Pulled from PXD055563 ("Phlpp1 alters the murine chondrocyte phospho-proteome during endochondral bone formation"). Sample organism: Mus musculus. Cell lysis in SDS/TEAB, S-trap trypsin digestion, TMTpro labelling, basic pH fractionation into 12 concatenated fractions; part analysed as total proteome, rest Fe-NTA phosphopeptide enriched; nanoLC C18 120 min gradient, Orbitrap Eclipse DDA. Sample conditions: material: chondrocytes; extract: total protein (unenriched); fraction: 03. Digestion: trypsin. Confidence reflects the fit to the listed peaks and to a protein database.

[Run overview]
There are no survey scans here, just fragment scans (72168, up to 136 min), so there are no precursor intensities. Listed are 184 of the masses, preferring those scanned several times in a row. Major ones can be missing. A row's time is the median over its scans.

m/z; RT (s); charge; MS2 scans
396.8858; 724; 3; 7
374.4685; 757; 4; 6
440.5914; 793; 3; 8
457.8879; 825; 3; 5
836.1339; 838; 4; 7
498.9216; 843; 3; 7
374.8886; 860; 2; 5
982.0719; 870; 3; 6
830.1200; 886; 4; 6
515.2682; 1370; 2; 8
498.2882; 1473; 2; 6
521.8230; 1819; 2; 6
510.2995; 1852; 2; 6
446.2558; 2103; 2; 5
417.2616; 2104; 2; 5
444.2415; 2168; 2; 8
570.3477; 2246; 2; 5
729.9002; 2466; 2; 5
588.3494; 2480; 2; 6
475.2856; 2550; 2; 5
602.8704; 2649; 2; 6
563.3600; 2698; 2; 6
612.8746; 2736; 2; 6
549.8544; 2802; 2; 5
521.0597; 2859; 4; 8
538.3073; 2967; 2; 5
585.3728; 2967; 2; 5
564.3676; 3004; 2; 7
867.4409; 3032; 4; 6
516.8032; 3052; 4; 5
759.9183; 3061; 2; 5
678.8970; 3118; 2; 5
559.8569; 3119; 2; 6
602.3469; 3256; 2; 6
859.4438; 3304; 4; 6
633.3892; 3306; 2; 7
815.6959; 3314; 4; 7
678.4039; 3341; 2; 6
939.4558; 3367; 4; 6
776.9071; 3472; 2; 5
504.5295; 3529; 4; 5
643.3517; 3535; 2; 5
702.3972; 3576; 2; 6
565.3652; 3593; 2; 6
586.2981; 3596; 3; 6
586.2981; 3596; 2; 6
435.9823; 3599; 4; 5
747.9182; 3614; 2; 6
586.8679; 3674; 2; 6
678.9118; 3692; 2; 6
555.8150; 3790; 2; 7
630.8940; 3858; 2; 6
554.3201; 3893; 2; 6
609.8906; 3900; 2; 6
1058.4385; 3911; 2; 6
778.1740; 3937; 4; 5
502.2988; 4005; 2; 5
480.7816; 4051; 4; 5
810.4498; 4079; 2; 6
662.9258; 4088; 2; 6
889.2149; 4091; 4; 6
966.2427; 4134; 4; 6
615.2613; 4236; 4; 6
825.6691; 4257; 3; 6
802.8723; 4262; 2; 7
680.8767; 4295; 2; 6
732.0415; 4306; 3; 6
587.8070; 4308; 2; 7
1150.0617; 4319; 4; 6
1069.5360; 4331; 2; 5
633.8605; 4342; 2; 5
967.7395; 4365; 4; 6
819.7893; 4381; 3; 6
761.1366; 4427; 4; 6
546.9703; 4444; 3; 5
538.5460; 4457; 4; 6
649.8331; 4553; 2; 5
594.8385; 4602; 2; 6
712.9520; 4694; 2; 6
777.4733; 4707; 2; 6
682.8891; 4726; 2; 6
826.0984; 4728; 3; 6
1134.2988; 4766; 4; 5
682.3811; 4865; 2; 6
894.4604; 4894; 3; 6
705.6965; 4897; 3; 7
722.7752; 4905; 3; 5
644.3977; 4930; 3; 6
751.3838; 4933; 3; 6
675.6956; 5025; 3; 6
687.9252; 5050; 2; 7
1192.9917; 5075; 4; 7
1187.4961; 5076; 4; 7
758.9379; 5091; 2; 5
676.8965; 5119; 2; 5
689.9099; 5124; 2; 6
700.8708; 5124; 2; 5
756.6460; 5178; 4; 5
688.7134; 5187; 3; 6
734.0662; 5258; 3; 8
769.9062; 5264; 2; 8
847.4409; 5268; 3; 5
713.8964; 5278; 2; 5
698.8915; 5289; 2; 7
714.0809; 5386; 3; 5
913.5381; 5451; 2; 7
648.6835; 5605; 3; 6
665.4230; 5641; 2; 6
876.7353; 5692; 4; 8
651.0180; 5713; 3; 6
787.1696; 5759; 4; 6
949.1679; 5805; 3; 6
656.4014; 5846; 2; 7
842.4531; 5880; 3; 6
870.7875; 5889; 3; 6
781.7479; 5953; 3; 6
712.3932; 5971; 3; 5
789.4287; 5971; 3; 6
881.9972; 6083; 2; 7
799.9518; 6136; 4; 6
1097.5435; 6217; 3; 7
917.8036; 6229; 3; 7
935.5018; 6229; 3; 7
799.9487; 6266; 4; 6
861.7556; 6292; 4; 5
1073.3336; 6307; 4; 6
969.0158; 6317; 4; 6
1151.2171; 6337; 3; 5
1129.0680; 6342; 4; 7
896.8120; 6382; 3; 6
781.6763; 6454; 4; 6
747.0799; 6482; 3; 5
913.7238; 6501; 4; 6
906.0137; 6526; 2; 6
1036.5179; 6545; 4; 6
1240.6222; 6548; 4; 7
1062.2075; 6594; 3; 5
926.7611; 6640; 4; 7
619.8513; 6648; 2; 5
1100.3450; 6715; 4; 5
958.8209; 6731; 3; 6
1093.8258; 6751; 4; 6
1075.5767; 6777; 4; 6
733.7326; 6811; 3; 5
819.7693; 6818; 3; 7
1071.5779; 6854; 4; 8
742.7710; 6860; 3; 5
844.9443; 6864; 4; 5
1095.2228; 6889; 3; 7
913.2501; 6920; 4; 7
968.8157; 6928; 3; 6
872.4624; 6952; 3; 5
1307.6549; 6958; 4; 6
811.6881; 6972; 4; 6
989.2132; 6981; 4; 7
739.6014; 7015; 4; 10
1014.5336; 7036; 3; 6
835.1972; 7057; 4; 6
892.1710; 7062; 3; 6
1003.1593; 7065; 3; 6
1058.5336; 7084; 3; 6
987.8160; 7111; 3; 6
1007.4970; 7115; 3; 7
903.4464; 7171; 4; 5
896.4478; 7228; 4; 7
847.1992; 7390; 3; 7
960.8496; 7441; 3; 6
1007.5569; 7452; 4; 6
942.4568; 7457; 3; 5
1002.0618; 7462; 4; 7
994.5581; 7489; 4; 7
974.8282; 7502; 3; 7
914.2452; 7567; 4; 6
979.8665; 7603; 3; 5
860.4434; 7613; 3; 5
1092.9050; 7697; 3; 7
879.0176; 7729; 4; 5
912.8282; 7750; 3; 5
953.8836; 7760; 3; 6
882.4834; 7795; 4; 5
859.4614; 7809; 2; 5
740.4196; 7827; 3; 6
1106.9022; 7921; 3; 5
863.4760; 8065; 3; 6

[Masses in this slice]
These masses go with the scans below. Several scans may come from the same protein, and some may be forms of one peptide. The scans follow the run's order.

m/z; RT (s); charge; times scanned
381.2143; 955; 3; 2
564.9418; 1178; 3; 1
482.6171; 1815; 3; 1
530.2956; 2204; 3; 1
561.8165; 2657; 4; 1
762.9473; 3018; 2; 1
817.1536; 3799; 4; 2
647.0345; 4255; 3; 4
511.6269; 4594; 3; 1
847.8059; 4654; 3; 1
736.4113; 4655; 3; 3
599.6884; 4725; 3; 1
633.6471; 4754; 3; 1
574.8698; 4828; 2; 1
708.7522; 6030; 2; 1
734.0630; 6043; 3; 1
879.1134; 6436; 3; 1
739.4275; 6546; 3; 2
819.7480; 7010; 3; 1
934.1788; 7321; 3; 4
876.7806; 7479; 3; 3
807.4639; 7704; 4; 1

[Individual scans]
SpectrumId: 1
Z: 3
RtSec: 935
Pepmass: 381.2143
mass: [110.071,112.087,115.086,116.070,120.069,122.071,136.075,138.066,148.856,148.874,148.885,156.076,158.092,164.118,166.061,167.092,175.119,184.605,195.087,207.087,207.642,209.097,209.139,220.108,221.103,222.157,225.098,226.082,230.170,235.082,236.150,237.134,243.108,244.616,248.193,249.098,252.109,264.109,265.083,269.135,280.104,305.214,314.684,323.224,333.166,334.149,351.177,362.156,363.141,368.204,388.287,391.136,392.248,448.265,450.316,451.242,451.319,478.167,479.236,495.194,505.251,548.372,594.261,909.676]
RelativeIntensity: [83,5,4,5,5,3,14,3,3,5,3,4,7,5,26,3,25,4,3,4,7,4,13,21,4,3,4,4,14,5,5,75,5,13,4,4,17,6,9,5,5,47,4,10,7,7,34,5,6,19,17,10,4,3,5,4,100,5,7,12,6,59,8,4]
Potential peptides:
- VHNQDPK[TMTpro] (highly likely, 95%)
Fragment assignments:
110.071  immonium H
209.139  a2
237.134  b2
243.108  internal-NQ
252.109  internal-HN
305.214  cleaved tag
333.166  b3-H2O
334.149  b3-NH3
351.177  b3
451.242  a4
451.319  y1
479.236  b4
495.194  internal-HNQD
548.372  y2
594.261  b5

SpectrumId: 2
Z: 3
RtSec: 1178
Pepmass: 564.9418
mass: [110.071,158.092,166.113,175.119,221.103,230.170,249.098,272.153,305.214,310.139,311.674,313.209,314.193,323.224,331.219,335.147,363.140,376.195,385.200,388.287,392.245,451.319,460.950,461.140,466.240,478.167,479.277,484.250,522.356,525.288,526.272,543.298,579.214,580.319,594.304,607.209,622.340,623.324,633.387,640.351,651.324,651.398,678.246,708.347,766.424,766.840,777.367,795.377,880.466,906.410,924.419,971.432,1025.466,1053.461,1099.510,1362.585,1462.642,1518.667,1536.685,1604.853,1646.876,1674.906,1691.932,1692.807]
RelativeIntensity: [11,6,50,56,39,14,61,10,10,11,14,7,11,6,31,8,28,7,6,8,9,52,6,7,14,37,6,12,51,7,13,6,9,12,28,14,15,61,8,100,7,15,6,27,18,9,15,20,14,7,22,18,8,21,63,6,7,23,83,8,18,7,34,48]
Potential peptides:
- [TMTpro]-SSDGGSEEPPDRR (almost certain, 99%)
Fragment assignments:
158.092  y1-NH3
166.113  y2^2
175.119  y1
272.153  y4^2
305.214  cleaved tag
310.139  internal-PPD
311.674  y5-H2O^2
313.209  y2-H2O
314.193  y2-NH3
331.219  y2
376.195  y6-H2O^2
385.200  y6^2
392.245  b1
466.240  internal-PPDR
479.277  b2
525.288  y4-H2O
526.272  y4-NH3
543.298  y4
594.304  b3
622.340  y5-H2O
623.324  y5-NH3
640.351  y5
651.324  b4
708.347  b5
777.367  b6-H2O
795.377  b6
906.410  b7-H2O
924.419  b7
1025.466  y9-NH3
1053.461  b8
1099.510  y10
1362.585  b11
1692.807  p

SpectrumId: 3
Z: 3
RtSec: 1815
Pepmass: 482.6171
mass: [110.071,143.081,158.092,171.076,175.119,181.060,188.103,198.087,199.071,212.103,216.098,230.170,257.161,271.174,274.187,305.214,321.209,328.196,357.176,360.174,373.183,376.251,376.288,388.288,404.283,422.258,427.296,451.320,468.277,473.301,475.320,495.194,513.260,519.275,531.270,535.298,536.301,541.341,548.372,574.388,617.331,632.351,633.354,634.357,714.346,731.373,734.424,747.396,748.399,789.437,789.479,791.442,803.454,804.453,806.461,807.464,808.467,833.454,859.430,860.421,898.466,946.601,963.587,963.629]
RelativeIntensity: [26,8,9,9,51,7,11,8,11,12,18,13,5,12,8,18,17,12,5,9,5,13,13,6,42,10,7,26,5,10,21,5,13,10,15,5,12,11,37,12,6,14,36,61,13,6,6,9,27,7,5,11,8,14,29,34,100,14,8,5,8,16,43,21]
Against scan 1, this peptide measures about 304.21 Da heavier. Recurring here: scan 1's y1 and y2. Moved by the same mass: scan 1's b2 to 541.341, b5 to 898.466.
Potential peptides:
- [TMTpro]-VHNQDPK[TMTpro] (highly likely, 95%)
Fragment assignments:
110.071  immonium H
271.174  b2^2
305.214  cleaved tag
328.196  b3^2
376.288  a1
404.283  b1
451.320  y1
541.341  b2
548.372  y2
898.466  b5

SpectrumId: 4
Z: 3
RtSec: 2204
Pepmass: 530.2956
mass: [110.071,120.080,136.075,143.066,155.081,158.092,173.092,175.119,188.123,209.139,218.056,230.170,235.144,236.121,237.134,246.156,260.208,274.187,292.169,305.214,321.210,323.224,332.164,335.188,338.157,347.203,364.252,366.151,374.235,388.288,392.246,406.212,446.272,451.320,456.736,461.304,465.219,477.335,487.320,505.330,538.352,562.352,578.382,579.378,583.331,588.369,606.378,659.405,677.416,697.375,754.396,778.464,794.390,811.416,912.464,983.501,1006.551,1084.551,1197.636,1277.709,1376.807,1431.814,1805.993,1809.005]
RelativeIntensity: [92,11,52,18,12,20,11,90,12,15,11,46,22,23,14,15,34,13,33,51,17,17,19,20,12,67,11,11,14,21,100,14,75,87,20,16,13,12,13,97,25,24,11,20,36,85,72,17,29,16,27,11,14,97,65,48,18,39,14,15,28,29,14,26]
Potential peptides:
- [TMTpro]-SLTATGGNHVTAR (almost certain, 99%)
Fragment assignments:
110.071  immonium H
155.081  internal-TA-H2O
158.092  y1-NH3
173.092  internal-TA
175.119  y1
209.139  internal-HV-CO
237.134  internal-HV
246.156  y2
292.169  y5^2
305.214  cleaved tag
347.203  y3
364.252  a1
366.151  internal-GGNH
392.246  b1
406.212  y8^2
446.272  y4
456.736  y9^2
477.335  a2
487.320  b2-H2O
505.330  b2
578.382  a3
583.331  y5
588.369  b3-H2O
606.378  b3
659.405  b4-H2O
677.416  b4
697.375  y6
754.396  y7
778.464  b5
794.390  y8-NH3
811.416  y8
912.464  y9
983.501  y10
1006.551  b8
1084.551  y11
1197.636  y12

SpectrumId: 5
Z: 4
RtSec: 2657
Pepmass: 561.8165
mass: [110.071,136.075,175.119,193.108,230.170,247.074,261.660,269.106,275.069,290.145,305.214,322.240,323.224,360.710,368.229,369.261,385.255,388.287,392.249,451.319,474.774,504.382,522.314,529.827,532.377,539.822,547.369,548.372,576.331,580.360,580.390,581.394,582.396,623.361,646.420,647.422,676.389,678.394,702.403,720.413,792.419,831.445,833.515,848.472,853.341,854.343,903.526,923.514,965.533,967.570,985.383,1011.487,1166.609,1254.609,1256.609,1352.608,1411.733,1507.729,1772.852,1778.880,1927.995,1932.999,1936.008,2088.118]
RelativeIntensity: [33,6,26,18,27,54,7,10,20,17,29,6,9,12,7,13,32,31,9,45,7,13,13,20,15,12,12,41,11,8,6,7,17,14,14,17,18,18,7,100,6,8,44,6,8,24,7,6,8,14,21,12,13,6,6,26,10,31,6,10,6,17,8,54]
Potential peptides:
- [TMTpro]-K[TMTpro]PEDW[Dioxidation]DERPK[TMTpro] (highly likely, 90%)
Fragment assignments:
305.214  cleaved tag
369.261  b1^2
451.319  y1
474.774  y5^2
539.822  b4^2
548.372  y2
833.515  y4
1166.609  y6
1411.733  b6
1507.729  y9

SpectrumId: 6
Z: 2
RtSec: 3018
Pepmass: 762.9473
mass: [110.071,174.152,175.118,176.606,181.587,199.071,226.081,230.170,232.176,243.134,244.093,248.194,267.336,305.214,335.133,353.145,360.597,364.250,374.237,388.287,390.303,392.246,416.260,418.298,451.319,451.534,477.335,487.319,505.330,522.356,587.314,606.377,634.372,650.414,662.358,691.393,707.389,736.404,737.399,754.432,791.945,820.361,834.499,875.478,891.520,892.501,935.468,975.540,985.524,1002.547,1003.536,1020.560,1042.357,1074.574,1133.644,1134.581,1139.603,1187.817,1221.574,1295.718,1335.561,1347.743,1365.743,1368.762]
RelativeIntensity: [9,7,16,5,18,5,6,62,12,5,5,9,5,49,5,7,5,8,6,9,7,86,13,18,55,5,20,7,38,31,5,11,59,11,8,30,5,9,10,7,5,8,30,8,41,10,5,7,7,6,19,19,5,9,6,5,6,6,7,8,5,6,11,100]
Potential peptides:
- [TMTpro]-SIEGPSQAK[TMTpro] (almost certain, 99%)
Fragment assignments:
243.134  internal-IE
305.214  cleaved tag
364.250  a1
392.246  b1
451.319  y1
477.335  a2
487.319  b2-H2O
505.330  b2
522.356  y2
606.377  a3
634.372  b3
650.414  y3
691.393  b4
754.432  p-NH3^2
834.499  y5
875.478  b6
891.520  y6
975.540  a7
985.524  b7-H2O
1002.547  y7-H2O
1003.536  b7
1020.560  y7
1074.574  b8
1133.644  y8

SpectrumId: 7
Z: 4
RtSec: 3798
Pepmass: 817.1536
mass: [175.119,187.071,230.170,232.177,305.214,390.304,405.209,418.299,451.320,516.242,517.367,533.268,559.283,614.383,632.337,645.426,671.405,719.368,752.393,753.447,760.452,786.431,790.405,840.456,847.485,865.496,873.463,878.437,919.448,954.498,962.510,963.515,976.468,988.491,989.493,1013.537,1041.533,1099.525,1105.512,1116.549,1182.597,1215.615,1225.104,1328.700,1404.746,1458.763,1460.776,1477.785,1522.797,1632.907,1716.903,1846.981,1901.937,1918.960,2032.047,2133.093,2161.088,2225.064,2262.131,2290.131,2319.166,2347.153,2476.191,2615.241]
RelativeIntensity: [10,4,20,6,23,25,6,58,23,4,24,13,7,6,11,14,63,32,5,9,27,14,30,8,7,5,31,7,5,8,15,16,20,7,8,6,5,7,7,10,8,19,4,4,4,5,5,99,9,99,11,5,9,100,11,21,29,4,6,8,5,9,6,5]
Potential peptides:
- SDSLRPALNSPVERPSPDLEEGEASVQTER (almost certain, 99%)
Fragment assignments:
175.119  y1
405.209  y3
516.242  y4-NH3
533.268  y4
559.283  b5
632.337  y5
719.368  y6
790.405  y7
840.456  b8
919.448  y8
954.498  b9
976.468  y9
1013.537  a10
1041.533  b10
1105.512  y10
1522.797  b14
1901.937  b18-NH3
1918.960  b18
2032.047  b19
2133.093  a20
2161.088  b20
2225.064  y20
2262.131  a21
2290.131  b21
2319.166  a22
2347.153  b22
2476.191  b23

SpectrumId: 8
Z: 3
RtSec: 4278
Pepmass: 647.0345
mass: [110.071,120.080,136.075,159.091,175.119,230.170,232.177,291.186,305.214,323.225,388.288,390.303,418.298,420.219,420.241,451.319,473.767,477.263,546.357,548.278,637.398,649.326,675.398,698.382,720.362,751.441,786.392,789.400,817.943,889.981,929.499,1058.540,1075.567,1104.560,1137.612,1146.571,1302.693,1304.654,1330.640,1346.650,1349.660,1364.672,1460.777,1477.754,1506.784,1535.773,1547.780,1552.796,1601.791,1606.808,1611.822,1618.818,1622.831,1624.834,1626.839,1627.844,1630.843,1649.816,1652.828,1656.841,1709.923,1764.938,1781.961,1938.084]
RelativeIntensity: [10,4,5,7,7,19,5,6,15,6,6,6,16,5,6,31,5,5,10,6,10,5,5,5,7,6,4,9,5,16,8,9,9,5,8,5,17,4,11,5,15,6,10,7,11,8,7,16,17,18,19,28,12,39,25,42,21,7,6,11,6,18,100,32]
Potential peptides:
- [TMTpro]-IQERDELNWK[TMTpro] (almost certain, 99%)
Fragment assignments:
159.091  immonium W
305.214  cleaved tag
390.303  a1
418.298  b1
451.319  y1
473.767  b5^2
546.357  b2
637.398  y2
675.398  b3
751.441  y3
929.499  b5-NH3
1058.540  b6-NH3
1075.567  b6
1302.693  b8

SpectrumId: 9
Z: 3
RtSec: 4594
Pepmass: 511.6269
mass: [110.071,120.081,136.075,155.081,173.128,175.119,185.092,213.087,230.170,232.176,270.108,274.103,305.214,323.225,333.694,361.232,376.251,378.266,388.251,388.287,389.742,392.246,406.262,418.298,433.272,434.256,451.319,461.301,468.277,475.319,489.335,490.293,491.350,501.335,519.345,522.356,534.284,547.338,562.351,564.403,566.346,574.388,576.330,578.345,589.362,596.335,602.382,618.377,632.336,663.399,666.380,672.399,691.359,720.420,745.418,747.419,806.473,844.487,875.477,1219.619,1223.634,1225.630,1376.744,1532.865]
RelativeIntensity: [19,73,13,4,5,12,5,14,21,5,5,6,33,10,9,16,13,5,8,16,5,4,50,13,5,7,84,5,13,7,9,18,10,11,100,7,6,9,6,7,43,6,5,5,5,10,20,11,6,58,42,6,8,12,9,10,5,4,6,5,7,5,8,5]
Potential peptides:
- [TMTpro]-TIM[Oxidation]FGPDK[TMTpro] (almost certain, 99%)
Fragment assignments:
120.081  immonium F
155.081  internal-GP
185.092  internal-PD-CO
213.087  internal-PD
270.108  internal-GPD
305.214  cleaved tag
378.266  a1
406.262  b1
451.319  y1
490.293  p-CH4SO^3
491.350  a2
501.335  b2-H2O
519.345  b2
566.346  y2
602.382  b3-CH4SO
663.399  y3
666.380  b3
720.420  y4
806.473  b5-CH4SO
1532.865  p

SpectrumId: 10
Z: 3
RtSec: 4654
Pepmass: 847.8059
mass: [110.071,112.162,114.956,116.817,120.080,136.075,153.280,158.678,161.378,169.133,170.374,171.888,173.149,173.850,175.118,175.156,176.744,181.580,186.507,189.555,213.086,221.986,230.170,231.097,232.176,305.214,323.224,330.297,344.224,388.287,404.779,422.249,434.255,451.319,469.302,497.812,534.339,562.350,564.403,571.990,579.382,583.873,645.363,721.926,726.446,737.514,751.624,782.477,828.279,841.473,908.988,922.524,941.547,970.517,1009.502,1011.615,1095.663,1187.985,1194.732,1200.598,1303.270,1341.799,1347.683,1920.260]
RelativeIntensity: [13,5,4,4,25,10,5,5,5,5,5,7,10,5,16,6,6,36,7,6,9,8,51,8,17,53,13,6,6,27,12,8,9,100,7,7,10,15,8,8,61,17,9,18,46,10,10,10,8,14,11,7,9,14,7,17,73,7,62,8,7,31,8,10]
Potential peptides:
- [TMTpro]-K[TMTpro]AEGTVFTEEDFQK[TMTpro] (almost certain, 99%)
Fragment assignments:
120.080  immonium F
213.086  internal-TE-H2O
231.097  internal-TE
305.214  cleaved tag
404.779  b2^2
451.319  y1
469.302  b3^2
497.812  b4^2
562.350  y2-NH3
579.382  y2
721.926  b8^2
726.446  y3
737.514  b1
841.473  y4
970.517  y5
1095.663  b5
1194.732  b6
1200.598  y7
1341.799  b7
1347.683  y8

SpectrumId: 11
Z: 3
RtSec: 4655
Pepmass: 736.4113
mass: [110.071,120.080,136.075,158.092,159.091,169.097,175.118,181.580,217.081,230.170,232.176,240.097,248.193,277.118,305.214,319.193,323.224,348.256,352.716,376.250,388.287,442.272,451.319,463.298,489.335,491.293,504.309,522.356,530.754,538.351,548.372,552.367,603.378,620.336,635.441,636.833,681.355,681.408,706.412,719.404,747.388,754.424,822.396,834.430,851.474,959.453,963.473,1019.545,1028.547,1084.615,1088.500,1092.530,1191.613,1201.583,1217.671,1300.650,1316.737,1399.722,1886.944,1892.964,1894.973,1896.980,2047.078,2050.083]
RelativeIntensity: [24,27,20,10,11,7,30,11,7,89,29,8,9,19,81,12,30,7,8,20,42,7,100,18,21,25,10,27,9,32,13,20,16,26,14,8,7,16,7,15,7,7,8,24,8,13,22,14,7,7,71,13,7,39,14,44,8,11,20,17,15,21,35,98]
Potential peptides:
- [TMTpro]-WEVDEMK[TMTpro]ETK[TMTpro] (almost certain, 99%)
Fragment assignments:
159.091  immonium W
305.214  cleaved tag
451.319  y1
463.298  a1
491.293  b1
552.367  y2
620.336  b2
681.408  y3
719.404  b3
834.430  b4
963.473  b5

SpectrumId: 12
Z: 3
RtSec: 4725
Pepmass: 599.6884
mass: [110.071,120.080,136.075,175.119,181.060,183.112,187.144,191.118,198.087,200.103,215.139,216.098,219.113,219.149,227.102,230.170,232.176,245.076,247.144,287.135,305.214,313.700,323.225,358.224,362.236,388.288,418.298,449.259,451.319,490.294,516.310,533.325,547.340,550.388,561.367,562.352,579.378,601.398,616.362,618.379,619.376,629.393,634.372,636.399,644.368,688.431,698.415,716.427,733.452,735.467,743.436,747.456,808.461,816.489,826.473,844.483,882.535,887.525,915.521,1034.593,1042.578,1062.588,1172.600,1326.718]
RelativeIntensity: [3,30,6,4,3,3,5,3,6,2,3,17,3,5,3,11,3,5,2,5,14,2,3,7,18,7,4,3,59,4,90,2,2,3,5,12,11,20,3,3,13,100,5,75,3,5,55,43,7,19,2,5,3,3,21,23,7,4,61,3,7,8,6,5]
Potential peptides:
- [TMTpro]-GPGLSQAFVGQK[TMTpro] (almost certain, 99%)
Fragment assignments:
120.080  immonium F
191.118  internal-AF-CO
198.087  internal-SQ-H2O
200.103  internal-QA
216.098  internal-SQ
219.113  internal-AF
219.149  internal-FV-CO
247.144  internal-FV
287.135  internal-SQA
305.214  cleaved tag
362.236  b1
451.319  y1
516.310  b3
561.367  y2-H2O
562.352  y2-NH3
579.378  y2
601.398  a4
619.376  y3-NH3
629.393  b4
636.399  y3
688.431  a5
698.415  b5-H2O
716.427  b5
735.467  y4
816.489  a6
826.473  b6-H2O
844.483  b6
882.535  y5
887.525  a7
915.521  b7
1034.593  a8
1062.588  b8

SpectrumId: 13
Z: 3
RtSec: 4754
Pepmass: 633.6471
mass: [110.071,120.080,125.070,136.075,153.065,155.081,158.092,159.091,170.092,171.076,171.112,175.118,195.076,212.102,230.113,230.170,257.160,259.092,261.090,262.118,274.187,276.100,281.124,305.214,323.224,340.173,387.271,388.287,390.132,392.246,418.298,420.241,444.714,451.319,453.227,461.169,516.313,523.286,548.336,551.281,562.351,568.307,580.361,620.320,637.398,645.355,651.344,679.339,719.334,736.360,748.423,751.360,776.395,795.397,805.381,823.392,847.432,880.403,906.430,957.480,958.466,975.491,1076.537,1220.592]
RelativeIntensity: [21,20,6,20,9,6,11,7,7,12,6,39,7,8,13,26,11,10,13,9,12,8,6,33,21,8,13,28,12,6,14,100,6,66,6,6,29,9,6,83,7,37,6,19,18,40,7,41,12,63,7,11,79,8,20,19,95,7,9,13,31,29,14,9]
Potential peptides:
- [TMTpro]-DMQGSTQAMEEIVR (almost certain, 99%)
Fragment assignments:
158.092  y1-NH3
175.118  y1
212.102  internal-TQ-H2O
230.113  internal-TQ
257.160  y2-NH3
259.092  internal-EE
261.090  internal-ME
274.187  y2
305.214  cleaved tag
387.271  y3
390.132  internal-MEE
392.246  a1
420.241  b1
461.169  internal-AMEE
516.313  y4
523.286  a2
551.281  b2
645.355  y5
651.344  a3
679.339  b3
719.334  b4-NH3
736.360  b4
776.395  y6
795.397  a5
805.381  b5-H2O
823.392  b5
847.432  y7
906.430  b6-H2O
957.480  y8-H2O
958.466  y8-NH3
975.491  y8
1076.537  y9
1220.592  y11

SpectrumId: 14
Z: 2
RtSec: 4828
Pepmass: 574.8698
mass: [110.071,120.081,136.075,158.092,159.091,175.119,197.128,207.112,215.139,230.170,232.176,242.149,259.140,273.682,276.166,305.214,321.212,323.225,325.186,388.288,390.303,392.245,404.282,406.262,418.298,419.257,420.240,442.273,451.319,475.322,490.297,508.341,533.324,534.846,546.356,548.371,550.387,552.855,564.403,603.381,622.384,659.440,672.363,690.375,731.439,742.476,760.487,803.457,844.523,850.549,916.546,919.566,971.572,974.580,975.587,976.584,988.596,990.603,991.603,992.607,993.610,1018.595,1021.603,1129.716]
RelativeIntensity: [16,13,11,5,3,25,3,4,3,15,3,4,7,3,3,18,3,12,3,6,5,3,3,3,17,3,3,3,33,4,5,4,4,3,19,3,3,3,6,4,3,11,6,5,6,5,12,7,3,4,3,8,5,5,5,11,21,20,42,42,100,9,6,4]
Potential peptides:
- [TMTpro]-LQITLTR (almost certain, 99%)
Fragment assignments:
158.092  y1-NH3
175.119  y1
259.140  y2-NH3
276.166  y2
305.214  cleaved tag
390.303  a1
418.298  b1
490.297  y4
546.356  b2
603.381  y5
659.440  b3
731.439  y6
742.476  b4-H2O
760.487  b4

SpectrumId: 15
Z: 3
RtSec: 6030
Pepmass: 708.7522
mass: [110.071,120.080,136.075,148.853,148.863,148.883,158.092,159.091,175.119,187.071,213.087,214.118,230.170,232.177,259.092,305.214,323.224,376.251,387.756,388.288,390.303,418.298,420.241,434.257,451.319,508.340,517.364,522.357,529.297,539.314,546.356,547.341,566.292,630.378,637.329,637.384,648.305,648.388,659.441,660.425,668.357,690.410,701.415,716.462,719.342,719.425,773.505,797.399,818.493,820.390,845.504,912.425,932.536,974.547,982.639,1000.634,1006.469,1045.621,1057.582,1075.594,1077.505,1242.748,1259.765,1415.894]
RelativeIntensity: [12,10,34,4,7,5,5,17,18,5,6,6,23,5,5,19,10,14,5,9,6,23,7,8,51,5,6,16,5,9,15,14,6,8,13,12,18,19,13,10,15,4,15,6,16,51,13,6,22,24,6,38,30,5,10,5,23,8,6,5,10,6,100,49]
Potential peptides:
- [TMTpro]-IQIGEETVITVDAK[TMTpro] (almost certain, 99%)
Fragment assignments:
305.214  cleaved tag
390.303  a1
418.298  b1
451.319  y1
522.357  y2
546.356  b2
637.384  y3
659.441  b3
716.462  b4
719.425  y4-NH3
845.504  b5
974.547  b6
1057.582  b7-H2O
1075.594  b7

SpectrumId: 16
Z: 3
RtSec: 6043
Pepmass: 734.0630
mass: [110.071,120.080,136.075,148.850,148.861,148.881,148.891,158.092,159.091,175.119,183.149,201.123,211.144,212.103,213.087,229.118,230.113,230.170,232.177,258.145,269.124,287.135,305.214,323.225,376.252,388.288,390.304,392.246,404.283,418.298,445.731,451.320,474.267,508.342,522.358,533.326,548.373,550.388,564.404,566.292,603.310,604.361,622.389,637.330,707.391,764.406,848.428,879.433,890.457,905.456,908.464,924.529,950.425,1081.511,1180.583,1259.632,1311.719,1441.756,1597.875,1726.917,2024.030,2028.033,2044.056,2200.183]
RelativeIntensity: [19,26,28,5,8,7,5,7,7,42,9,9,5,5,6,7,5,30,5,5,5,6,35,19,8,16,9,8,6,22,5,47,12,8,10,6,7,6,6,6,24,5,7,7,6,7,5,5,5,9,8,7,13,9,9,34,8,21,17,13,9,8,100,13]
Potential peptides:
- [TMTpro]-LFGYRPLVTMDEAVER (highly likely, 90%)
Fragment assignments:
120.080  immonium F
136.075  immonium Y
158.092  y1-NH3
175.119  y1
287.135  y2-NH3
305.214  cleaved tag
390.304  a1
418.298  b1
474.267  y4
603.310  y5
622.389  b3
924.529  b5-NH3
950.425  y8
1259.632  y11
1597.875  b11
1726.917  b12
2200.183  p

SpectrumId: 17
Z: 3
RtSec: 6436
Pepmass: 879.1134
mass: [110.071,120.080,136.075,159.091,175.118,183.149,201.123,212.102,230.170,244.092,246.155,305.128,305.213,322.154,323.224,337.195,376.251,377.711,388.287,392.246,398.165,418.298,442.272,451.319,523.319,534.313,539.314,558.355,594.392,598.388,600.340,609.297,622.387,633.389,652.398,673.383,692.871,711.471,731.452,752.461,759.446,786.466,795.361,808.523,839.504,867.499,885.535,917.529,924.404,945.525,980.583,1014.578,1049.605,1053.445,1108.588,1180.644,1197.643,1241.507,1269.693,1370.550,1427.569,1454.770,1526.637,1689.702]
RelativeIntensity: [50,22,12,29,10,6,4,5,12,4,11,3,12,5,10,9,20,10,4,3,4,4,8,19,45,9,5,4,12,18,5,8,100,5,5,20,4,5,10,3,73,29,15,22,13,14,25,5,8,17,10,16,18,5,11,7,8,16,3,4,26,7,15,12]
Potential peptides:
- [TMTpro]-HTGPGILSMANAGPNTNGSQFFI (highly likely, 90%)
Fragment assignments:
110.071  immonium H
120.080  immonium F
305.213  cleaved tag
377.711  b5^2
442.272  b1
534.313  b8^2
600.340  b3
795.361  y7-NH3
839.504  a6
867.499  b6
980.583  b7
1049.605  b8-H2O
1180.644  b9-H2O
1269.693  b10
1454.770  b12

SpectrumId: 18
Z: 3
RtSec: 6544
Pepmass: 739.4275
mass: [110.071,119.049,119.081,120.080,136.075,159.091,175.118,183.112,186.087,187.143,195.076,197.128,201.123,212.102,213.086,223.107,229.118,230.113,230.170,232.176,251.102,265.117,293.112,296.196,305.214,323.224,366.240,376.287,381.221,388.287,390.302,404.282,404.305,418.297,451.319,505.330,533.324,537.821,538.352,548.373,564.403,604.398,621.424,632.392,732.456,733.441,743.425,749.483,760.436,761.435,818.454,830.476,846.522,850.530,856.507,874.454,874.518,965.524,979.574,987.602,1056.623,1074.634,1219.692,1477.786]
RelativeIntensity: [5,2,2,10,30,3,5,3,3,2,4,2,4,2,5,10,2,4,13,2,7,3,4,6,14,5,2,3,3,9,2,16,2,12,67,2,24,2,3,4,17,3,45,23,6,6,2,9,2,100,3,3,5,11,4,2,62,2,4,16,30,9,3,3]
Potential peptides:
- [TMTpro]-VEVELLSYETQGLK[TMTpro] (almost certain, 99%)
Fragment assignments:
136.075  immonium Y
183.112  internal-LS-H2O
186.087  internal-QG
201.123  internal-LS
212.102  internal-TQ-H2O
223.107  internal-SY-CO
229.118  internal-EV
230.113  internal-TQ
251.102  internal-SY
265.117  internal-YE-CO
293.112  internal-YE
305.214  cleaved tag
376.287  a1
404.282  b1
451.319  y1
505.330  a2
533.324  b2
564.403  y2
604.398  a3
621.424  y3
632.392  b3
732.456  y4-NH3
733.441  a4
743.425  b4-H2O
749.483  y4
761.435  b4
846.522  a5
850.530  y5
856.507  b5-H2O
874.518  b5
979.574  y6
987.602  b6
1056.623  b7-H2O
1074.634  b7
1219.692  b8-H2O

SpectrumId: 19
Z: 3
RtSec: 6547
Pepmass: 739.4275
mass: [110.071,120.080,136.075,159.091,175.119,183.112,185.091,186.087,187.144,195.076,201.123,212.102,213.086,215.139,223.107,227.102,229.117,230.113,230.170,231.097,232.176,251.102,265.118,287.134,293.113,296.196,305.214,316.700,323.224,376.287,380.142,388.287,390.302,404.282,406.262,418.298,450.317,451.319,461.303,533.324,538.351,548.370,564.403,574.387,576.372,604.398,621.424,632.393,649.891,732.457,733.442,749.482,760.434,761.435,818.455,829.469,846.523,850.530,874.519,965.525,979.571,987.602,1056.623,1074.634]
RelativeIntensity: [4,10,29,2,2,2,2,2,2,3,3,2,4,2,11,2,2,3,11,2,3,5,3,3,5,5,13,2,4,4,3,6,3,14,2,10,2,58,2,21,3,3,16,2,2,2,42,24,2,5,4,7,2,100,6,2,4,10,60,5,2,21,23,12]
Same precursor as scan 18 and at about the same time. Shared peaks include that scan's b6, b7, y1, y2, y3, y4, y5 and y6.
Potential peptides:
- [TMTpro]-VEVELLSYETQGLK[TMTpro] (almost certain, 99%)
Fragment assignments:
136.075  immonium Y
183.112  internal-LS-H2O
186.087  internal-QG
201.123  internal-LS
212.102  internal-TQ-H2O
213.086  internal-ET-H2O
223.107  internal-SY-CO
229.117  internal-EV
230.113  internal-TQ
231.097  internal-ET
251.102  internal-SY
265.118  internal-YE-CO
287.134  internal-TQG
293.113  internal-YE
305.214  cleaved tag
376.287  a1
380.142  internal-SYE
404.282  b1
451.319  y1
533.324  b2
564.403  y2
604.398  a3
621.424  y3
632.393  b3
732.457  y4-NH3
733.442  a4
749.482  y4
761.435  b4
846.523  a5
850.530  y5
874.519  b5
979.571  y6
987.602  b6
1056.623  b7-H2O
1074.634  b7

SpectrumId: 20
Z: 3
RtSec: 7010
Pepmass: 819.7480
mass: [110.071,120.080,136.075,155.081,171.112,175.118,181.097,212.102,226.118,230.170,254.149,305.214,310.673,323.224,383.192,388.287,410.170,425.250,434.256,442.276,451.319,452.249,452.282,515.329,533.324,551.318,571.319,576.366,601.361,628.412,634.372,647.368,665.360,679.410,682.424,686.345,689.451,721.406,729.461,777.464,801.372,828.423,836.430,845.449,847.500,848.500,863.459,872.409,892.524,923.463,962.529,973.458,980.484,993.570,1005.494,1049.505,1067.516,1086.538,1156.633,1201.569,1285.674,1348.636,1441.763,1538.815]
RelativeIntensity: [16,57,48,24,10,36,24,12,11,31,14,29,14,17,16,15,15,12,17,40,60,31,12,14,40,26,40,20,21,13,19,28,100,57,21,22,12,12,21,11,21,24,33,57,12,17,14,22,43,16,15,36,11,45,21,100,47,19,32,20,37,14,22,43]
Potential peptides:
- [TMTpro]-M[Oxidation]VNPTVFFDITADDEPLGR (almost certain, 99%)
Fragment assignments:
120.080  immonium F
175.118  y1
305.214  cleaved tag
410.170  internal-FFD
425.250  y4-NH3
442.276  y4
452.249  b1
551.318  b2
571.319  y5
601.361  b3-CH4SO
665.360  b3
686.345  y6
801.372  y7
845.449  b5-H2O
863.459  b5
872.409  y8
962.529  b6
973.458  y9
1086.538  y10
1201.569  y11
1348.636  y12

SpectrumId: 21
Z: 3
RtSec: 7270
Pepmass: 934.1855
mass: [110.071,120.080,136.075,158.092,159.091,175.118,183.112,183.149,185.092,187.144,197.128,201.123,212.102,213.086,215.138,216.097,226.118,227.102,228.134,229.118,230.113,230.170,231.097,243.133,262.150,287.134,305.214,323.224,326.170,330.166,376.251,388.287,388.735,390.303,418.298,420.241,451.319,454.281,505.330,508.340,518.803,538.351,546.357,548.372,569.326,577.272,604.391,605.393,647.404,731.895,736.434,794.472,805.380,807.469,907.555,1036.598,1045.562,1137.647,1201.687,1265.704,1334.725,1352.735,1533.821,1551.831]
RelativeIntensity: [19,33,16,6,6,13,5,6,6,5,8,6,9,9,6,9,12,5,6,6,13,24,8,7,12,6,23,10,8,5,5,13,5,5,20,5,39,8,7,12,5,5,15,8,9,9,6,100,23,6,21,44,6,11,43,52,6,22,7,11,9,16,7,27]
Potential peptides:
- [TMTpro]-LQTFLETQSQALTEVAMPGK[TMTpro] (almost certain, 99%)
Fragment assignments:
120.080  immonium F
187.144  internal-LT-CO
197.128  internal-LT-H2O
201.123  internal-EV-CO
212.102  internal-QT-H2O
213.086  internal-ET-H2O
215.138  internal-LT
216.097  internal-QS
229.118  internal-EV
230.113  internal-QT
231.097  internal-ET
243.133  internal-LE
287.134  internal-SQA
305.214  cleaved tag
330.166  internal-TEV
390.303  a1
418.298  b1
451.319  y1
508.340  y2
546.357  b2
605.393  y3
647.404  b3
736.434  y4
794.472  b4
807.469  y5
907.555  b5
1036.598  b6
1137.647  b7
1265.704  b8
1334.725  b9-H2O
1352.735  b9
1533.821  b11-H2O
1551.831  b11

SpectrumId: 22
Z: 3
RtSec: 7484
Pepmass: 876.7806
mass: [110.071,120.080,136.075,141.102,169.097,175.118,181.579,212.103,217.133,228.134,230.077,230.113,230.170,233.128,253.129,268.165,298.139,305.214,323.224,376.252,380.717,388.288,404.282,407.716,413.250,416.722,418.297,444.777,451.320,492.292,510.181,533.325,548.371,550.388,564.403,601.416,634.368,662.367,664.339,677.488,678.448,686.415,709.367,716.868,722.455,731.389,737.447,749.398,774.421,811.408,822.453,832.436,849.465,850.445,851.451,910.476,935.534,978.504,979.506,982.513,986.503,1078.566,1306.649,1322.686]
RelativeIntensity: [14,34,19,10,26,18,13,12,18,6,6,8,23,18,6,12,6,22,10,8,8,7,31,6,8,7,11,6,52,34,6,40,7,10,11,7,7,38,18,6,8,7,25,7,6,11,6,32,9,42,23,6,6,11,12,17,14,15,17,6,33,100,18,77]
Potential peptides:
- [TMTpro]-VEESTQVGGDPFPAVFGDFLGR (almost certain, 99%)
Fragment assignments:
120.080  immonium F
141.102  internal-PA-CO
169.097  internal-PA
175.118  y1
212.103  internal-TQ-H2O
228.134  internal-QV
230.077  internal-GGD
230.113  internal-TQ
268.165  internal-PAV
305.214  cleaved tag
404.282  b1
492.292  y4
533.325  b2
634.368  a3
662.367  b3
664.339  y6
731.389  b4-H2O
749.398  b4
811.408  y7
822.453  a5
832.436  b5-H2O
850.445  b5
910.476  y8
978.504  b6
979.506  b6 13C
1078.566  y10
1306.649  b10
1322.686  y12

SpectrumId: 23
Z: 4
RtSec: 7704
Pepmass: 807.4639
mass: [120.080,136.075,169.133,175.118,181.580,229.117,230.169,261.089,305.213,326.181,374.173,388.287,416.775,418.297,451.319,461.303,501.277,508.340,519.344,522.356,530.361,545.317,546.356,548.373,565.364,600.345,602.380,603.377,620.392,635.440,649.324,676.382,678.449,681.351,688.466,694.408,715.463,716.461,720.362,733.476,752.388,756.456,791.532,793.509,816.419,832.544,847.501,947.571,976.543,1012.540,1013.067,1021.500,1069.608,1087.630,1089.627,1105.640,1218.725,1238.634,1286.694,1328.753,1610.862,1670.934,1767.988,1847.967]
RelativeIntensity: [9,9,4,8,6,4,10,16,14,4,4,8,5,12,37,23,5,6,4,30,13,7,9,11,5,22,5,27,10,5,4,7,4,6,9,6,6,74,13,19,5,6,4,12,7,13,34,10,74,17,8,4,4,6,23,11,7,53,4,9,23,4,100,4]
Potential peptides:
- [TMTpro]-LQGIMELLGSIPK[TMTpro]PEPVTDVSAPAR (almost certain, 99%)
Fragment assignments:
175.118  y1
261.089  internal-ME
305.213  cleaved tag
326.181  y3-NH3
374.173  internal-IME
418.297  b1
501.277  y5
530.361  internal-PK[TMTpro]
546.356  b2
600.345  y6
603.377  b3
688.466  a4
716.461  b4
756.456  internal-PK[TMTpro]PE
816.419  y8
847.501  b5
976.543  b6
1012.540  y10
1013.067  y17^2
1069.608  y18^2
1089.627  b7
1238.634  y12
1328.753  b10-H2O
1670.934  y13
1767.988  y14

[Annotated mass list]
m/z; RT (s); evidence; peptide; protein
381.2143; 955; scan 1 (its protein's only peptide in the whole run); VHNQDPK[TMTpro]; Nsmce3 (rests on one peptide)
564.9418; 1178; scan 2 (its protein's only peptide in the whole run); [TMTpro]-SSDGGSEEPPDRR; Tanc2 (rests on one peptide)
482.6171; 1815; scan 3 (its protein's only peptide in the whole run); [TMTpro]-VHNQDPK[TMTpro]; Nsmce3 (rests on one peptide)
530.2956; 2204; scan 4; [TMTpro]-SLTATGGNHVTAR; Flnc
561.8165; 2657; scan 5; [TMTpro]-K[TMTpro]PEDW[Dioxidation]DERPK[TMTpro]; Canx
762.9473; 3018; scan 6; [TMTpro]-SIEGPSQAK[TMTpro]; Flnc
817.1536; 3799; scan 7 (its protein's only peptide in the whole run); SDSLRPALNSPVERPSPDLEEGEASVQTER; Amfr (rests on one peptide)
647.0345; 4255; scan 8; [TMTpro]-IQERDELNWK[TMTpro]; Lrpap1
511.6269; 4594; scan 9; [TMTpro]-TIM[Oxidation]FGPDK[TMTpro]; Canx (or a close relative)
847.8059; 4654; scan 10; [TMTpro]-K[TMTpro]AEGTVFTEEDFQK[TMTpro]; Rps19bp1
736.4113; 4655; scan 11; [TMTpro]-WEVDEMK[TMTpro]ETK[TMTpro]; Canx
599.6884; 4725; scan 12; [TMTpro]-GPGLSQAFVGQK[TMTpro]; Flnc
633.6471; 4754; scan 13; [TMTpro]-DMQGSTQAMEEIVR; Dst
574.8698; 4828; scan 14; [TMTpro]-LQITLTR; Dst
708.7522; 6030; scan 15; [TMTpro]-IQIGEETVITVDAK[TMTpro]; Flnc
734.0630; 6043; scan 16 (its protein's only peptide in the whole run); [TMTpro]-LFGYRPLVTMDEAVER; Nsdhl (rests on one peptide)
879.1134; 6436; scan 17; [TMTpro]-HTGPGILSMANAGPNTNGSQFFI; Ppia
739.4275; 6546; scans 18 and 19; [TMTpro]-VEVELLSYETQGLK[TMTpro]; Dst
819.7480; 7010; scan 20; [TMTpro]-M[Oxidation]VNPTVFFDITADDEPLGR; Ppia
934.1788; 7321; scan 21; [TMTpro]-LQTFLETQSQALTEVAMPGK[TMTpro]; Dst
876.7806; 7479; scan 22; [TMTpro]-VEESTQVGGDPFPAVFGDFLGR; Flnc
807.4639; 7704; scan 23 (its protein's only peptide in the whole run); [TMTpro]-LQGIMELLGSIPK[TMTpro]PEPVTDVSAPAR; Vps13a (rests on one peptide)

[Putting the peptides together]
- Scans 4, 6, 12, 15 and 22: 5 peptides of Filamin-C (Flnc, Q8VHX6). These scans cover residues 608-616, 1280-1292, 1659-1672, 2208-2229 and 2643-2654 of its 2726 residues.
- Scans 5, 9 and 11: 3 peptides of Calnexin (Canx, P35564). These scans cover residues 105-114, 187-194 and 284-293 of its 591 residues. 1 of the peptides could also come from a close relative.
- Scans 13, 14, 18, 19 and 21: 4 peptides of Dystonin (Dst, Q91ZU6). These scans cover residues 3618-3631, 4083-4089, 4209-4228 and 5560-5573 of its 7393 residues.
- Scans 17 and 20: 2 peptides of Peptidyl-prolyl cis-trans isomerase A (Ppia, P17742). These scans cover residues 1-19 and 92-114 of its 164 residues.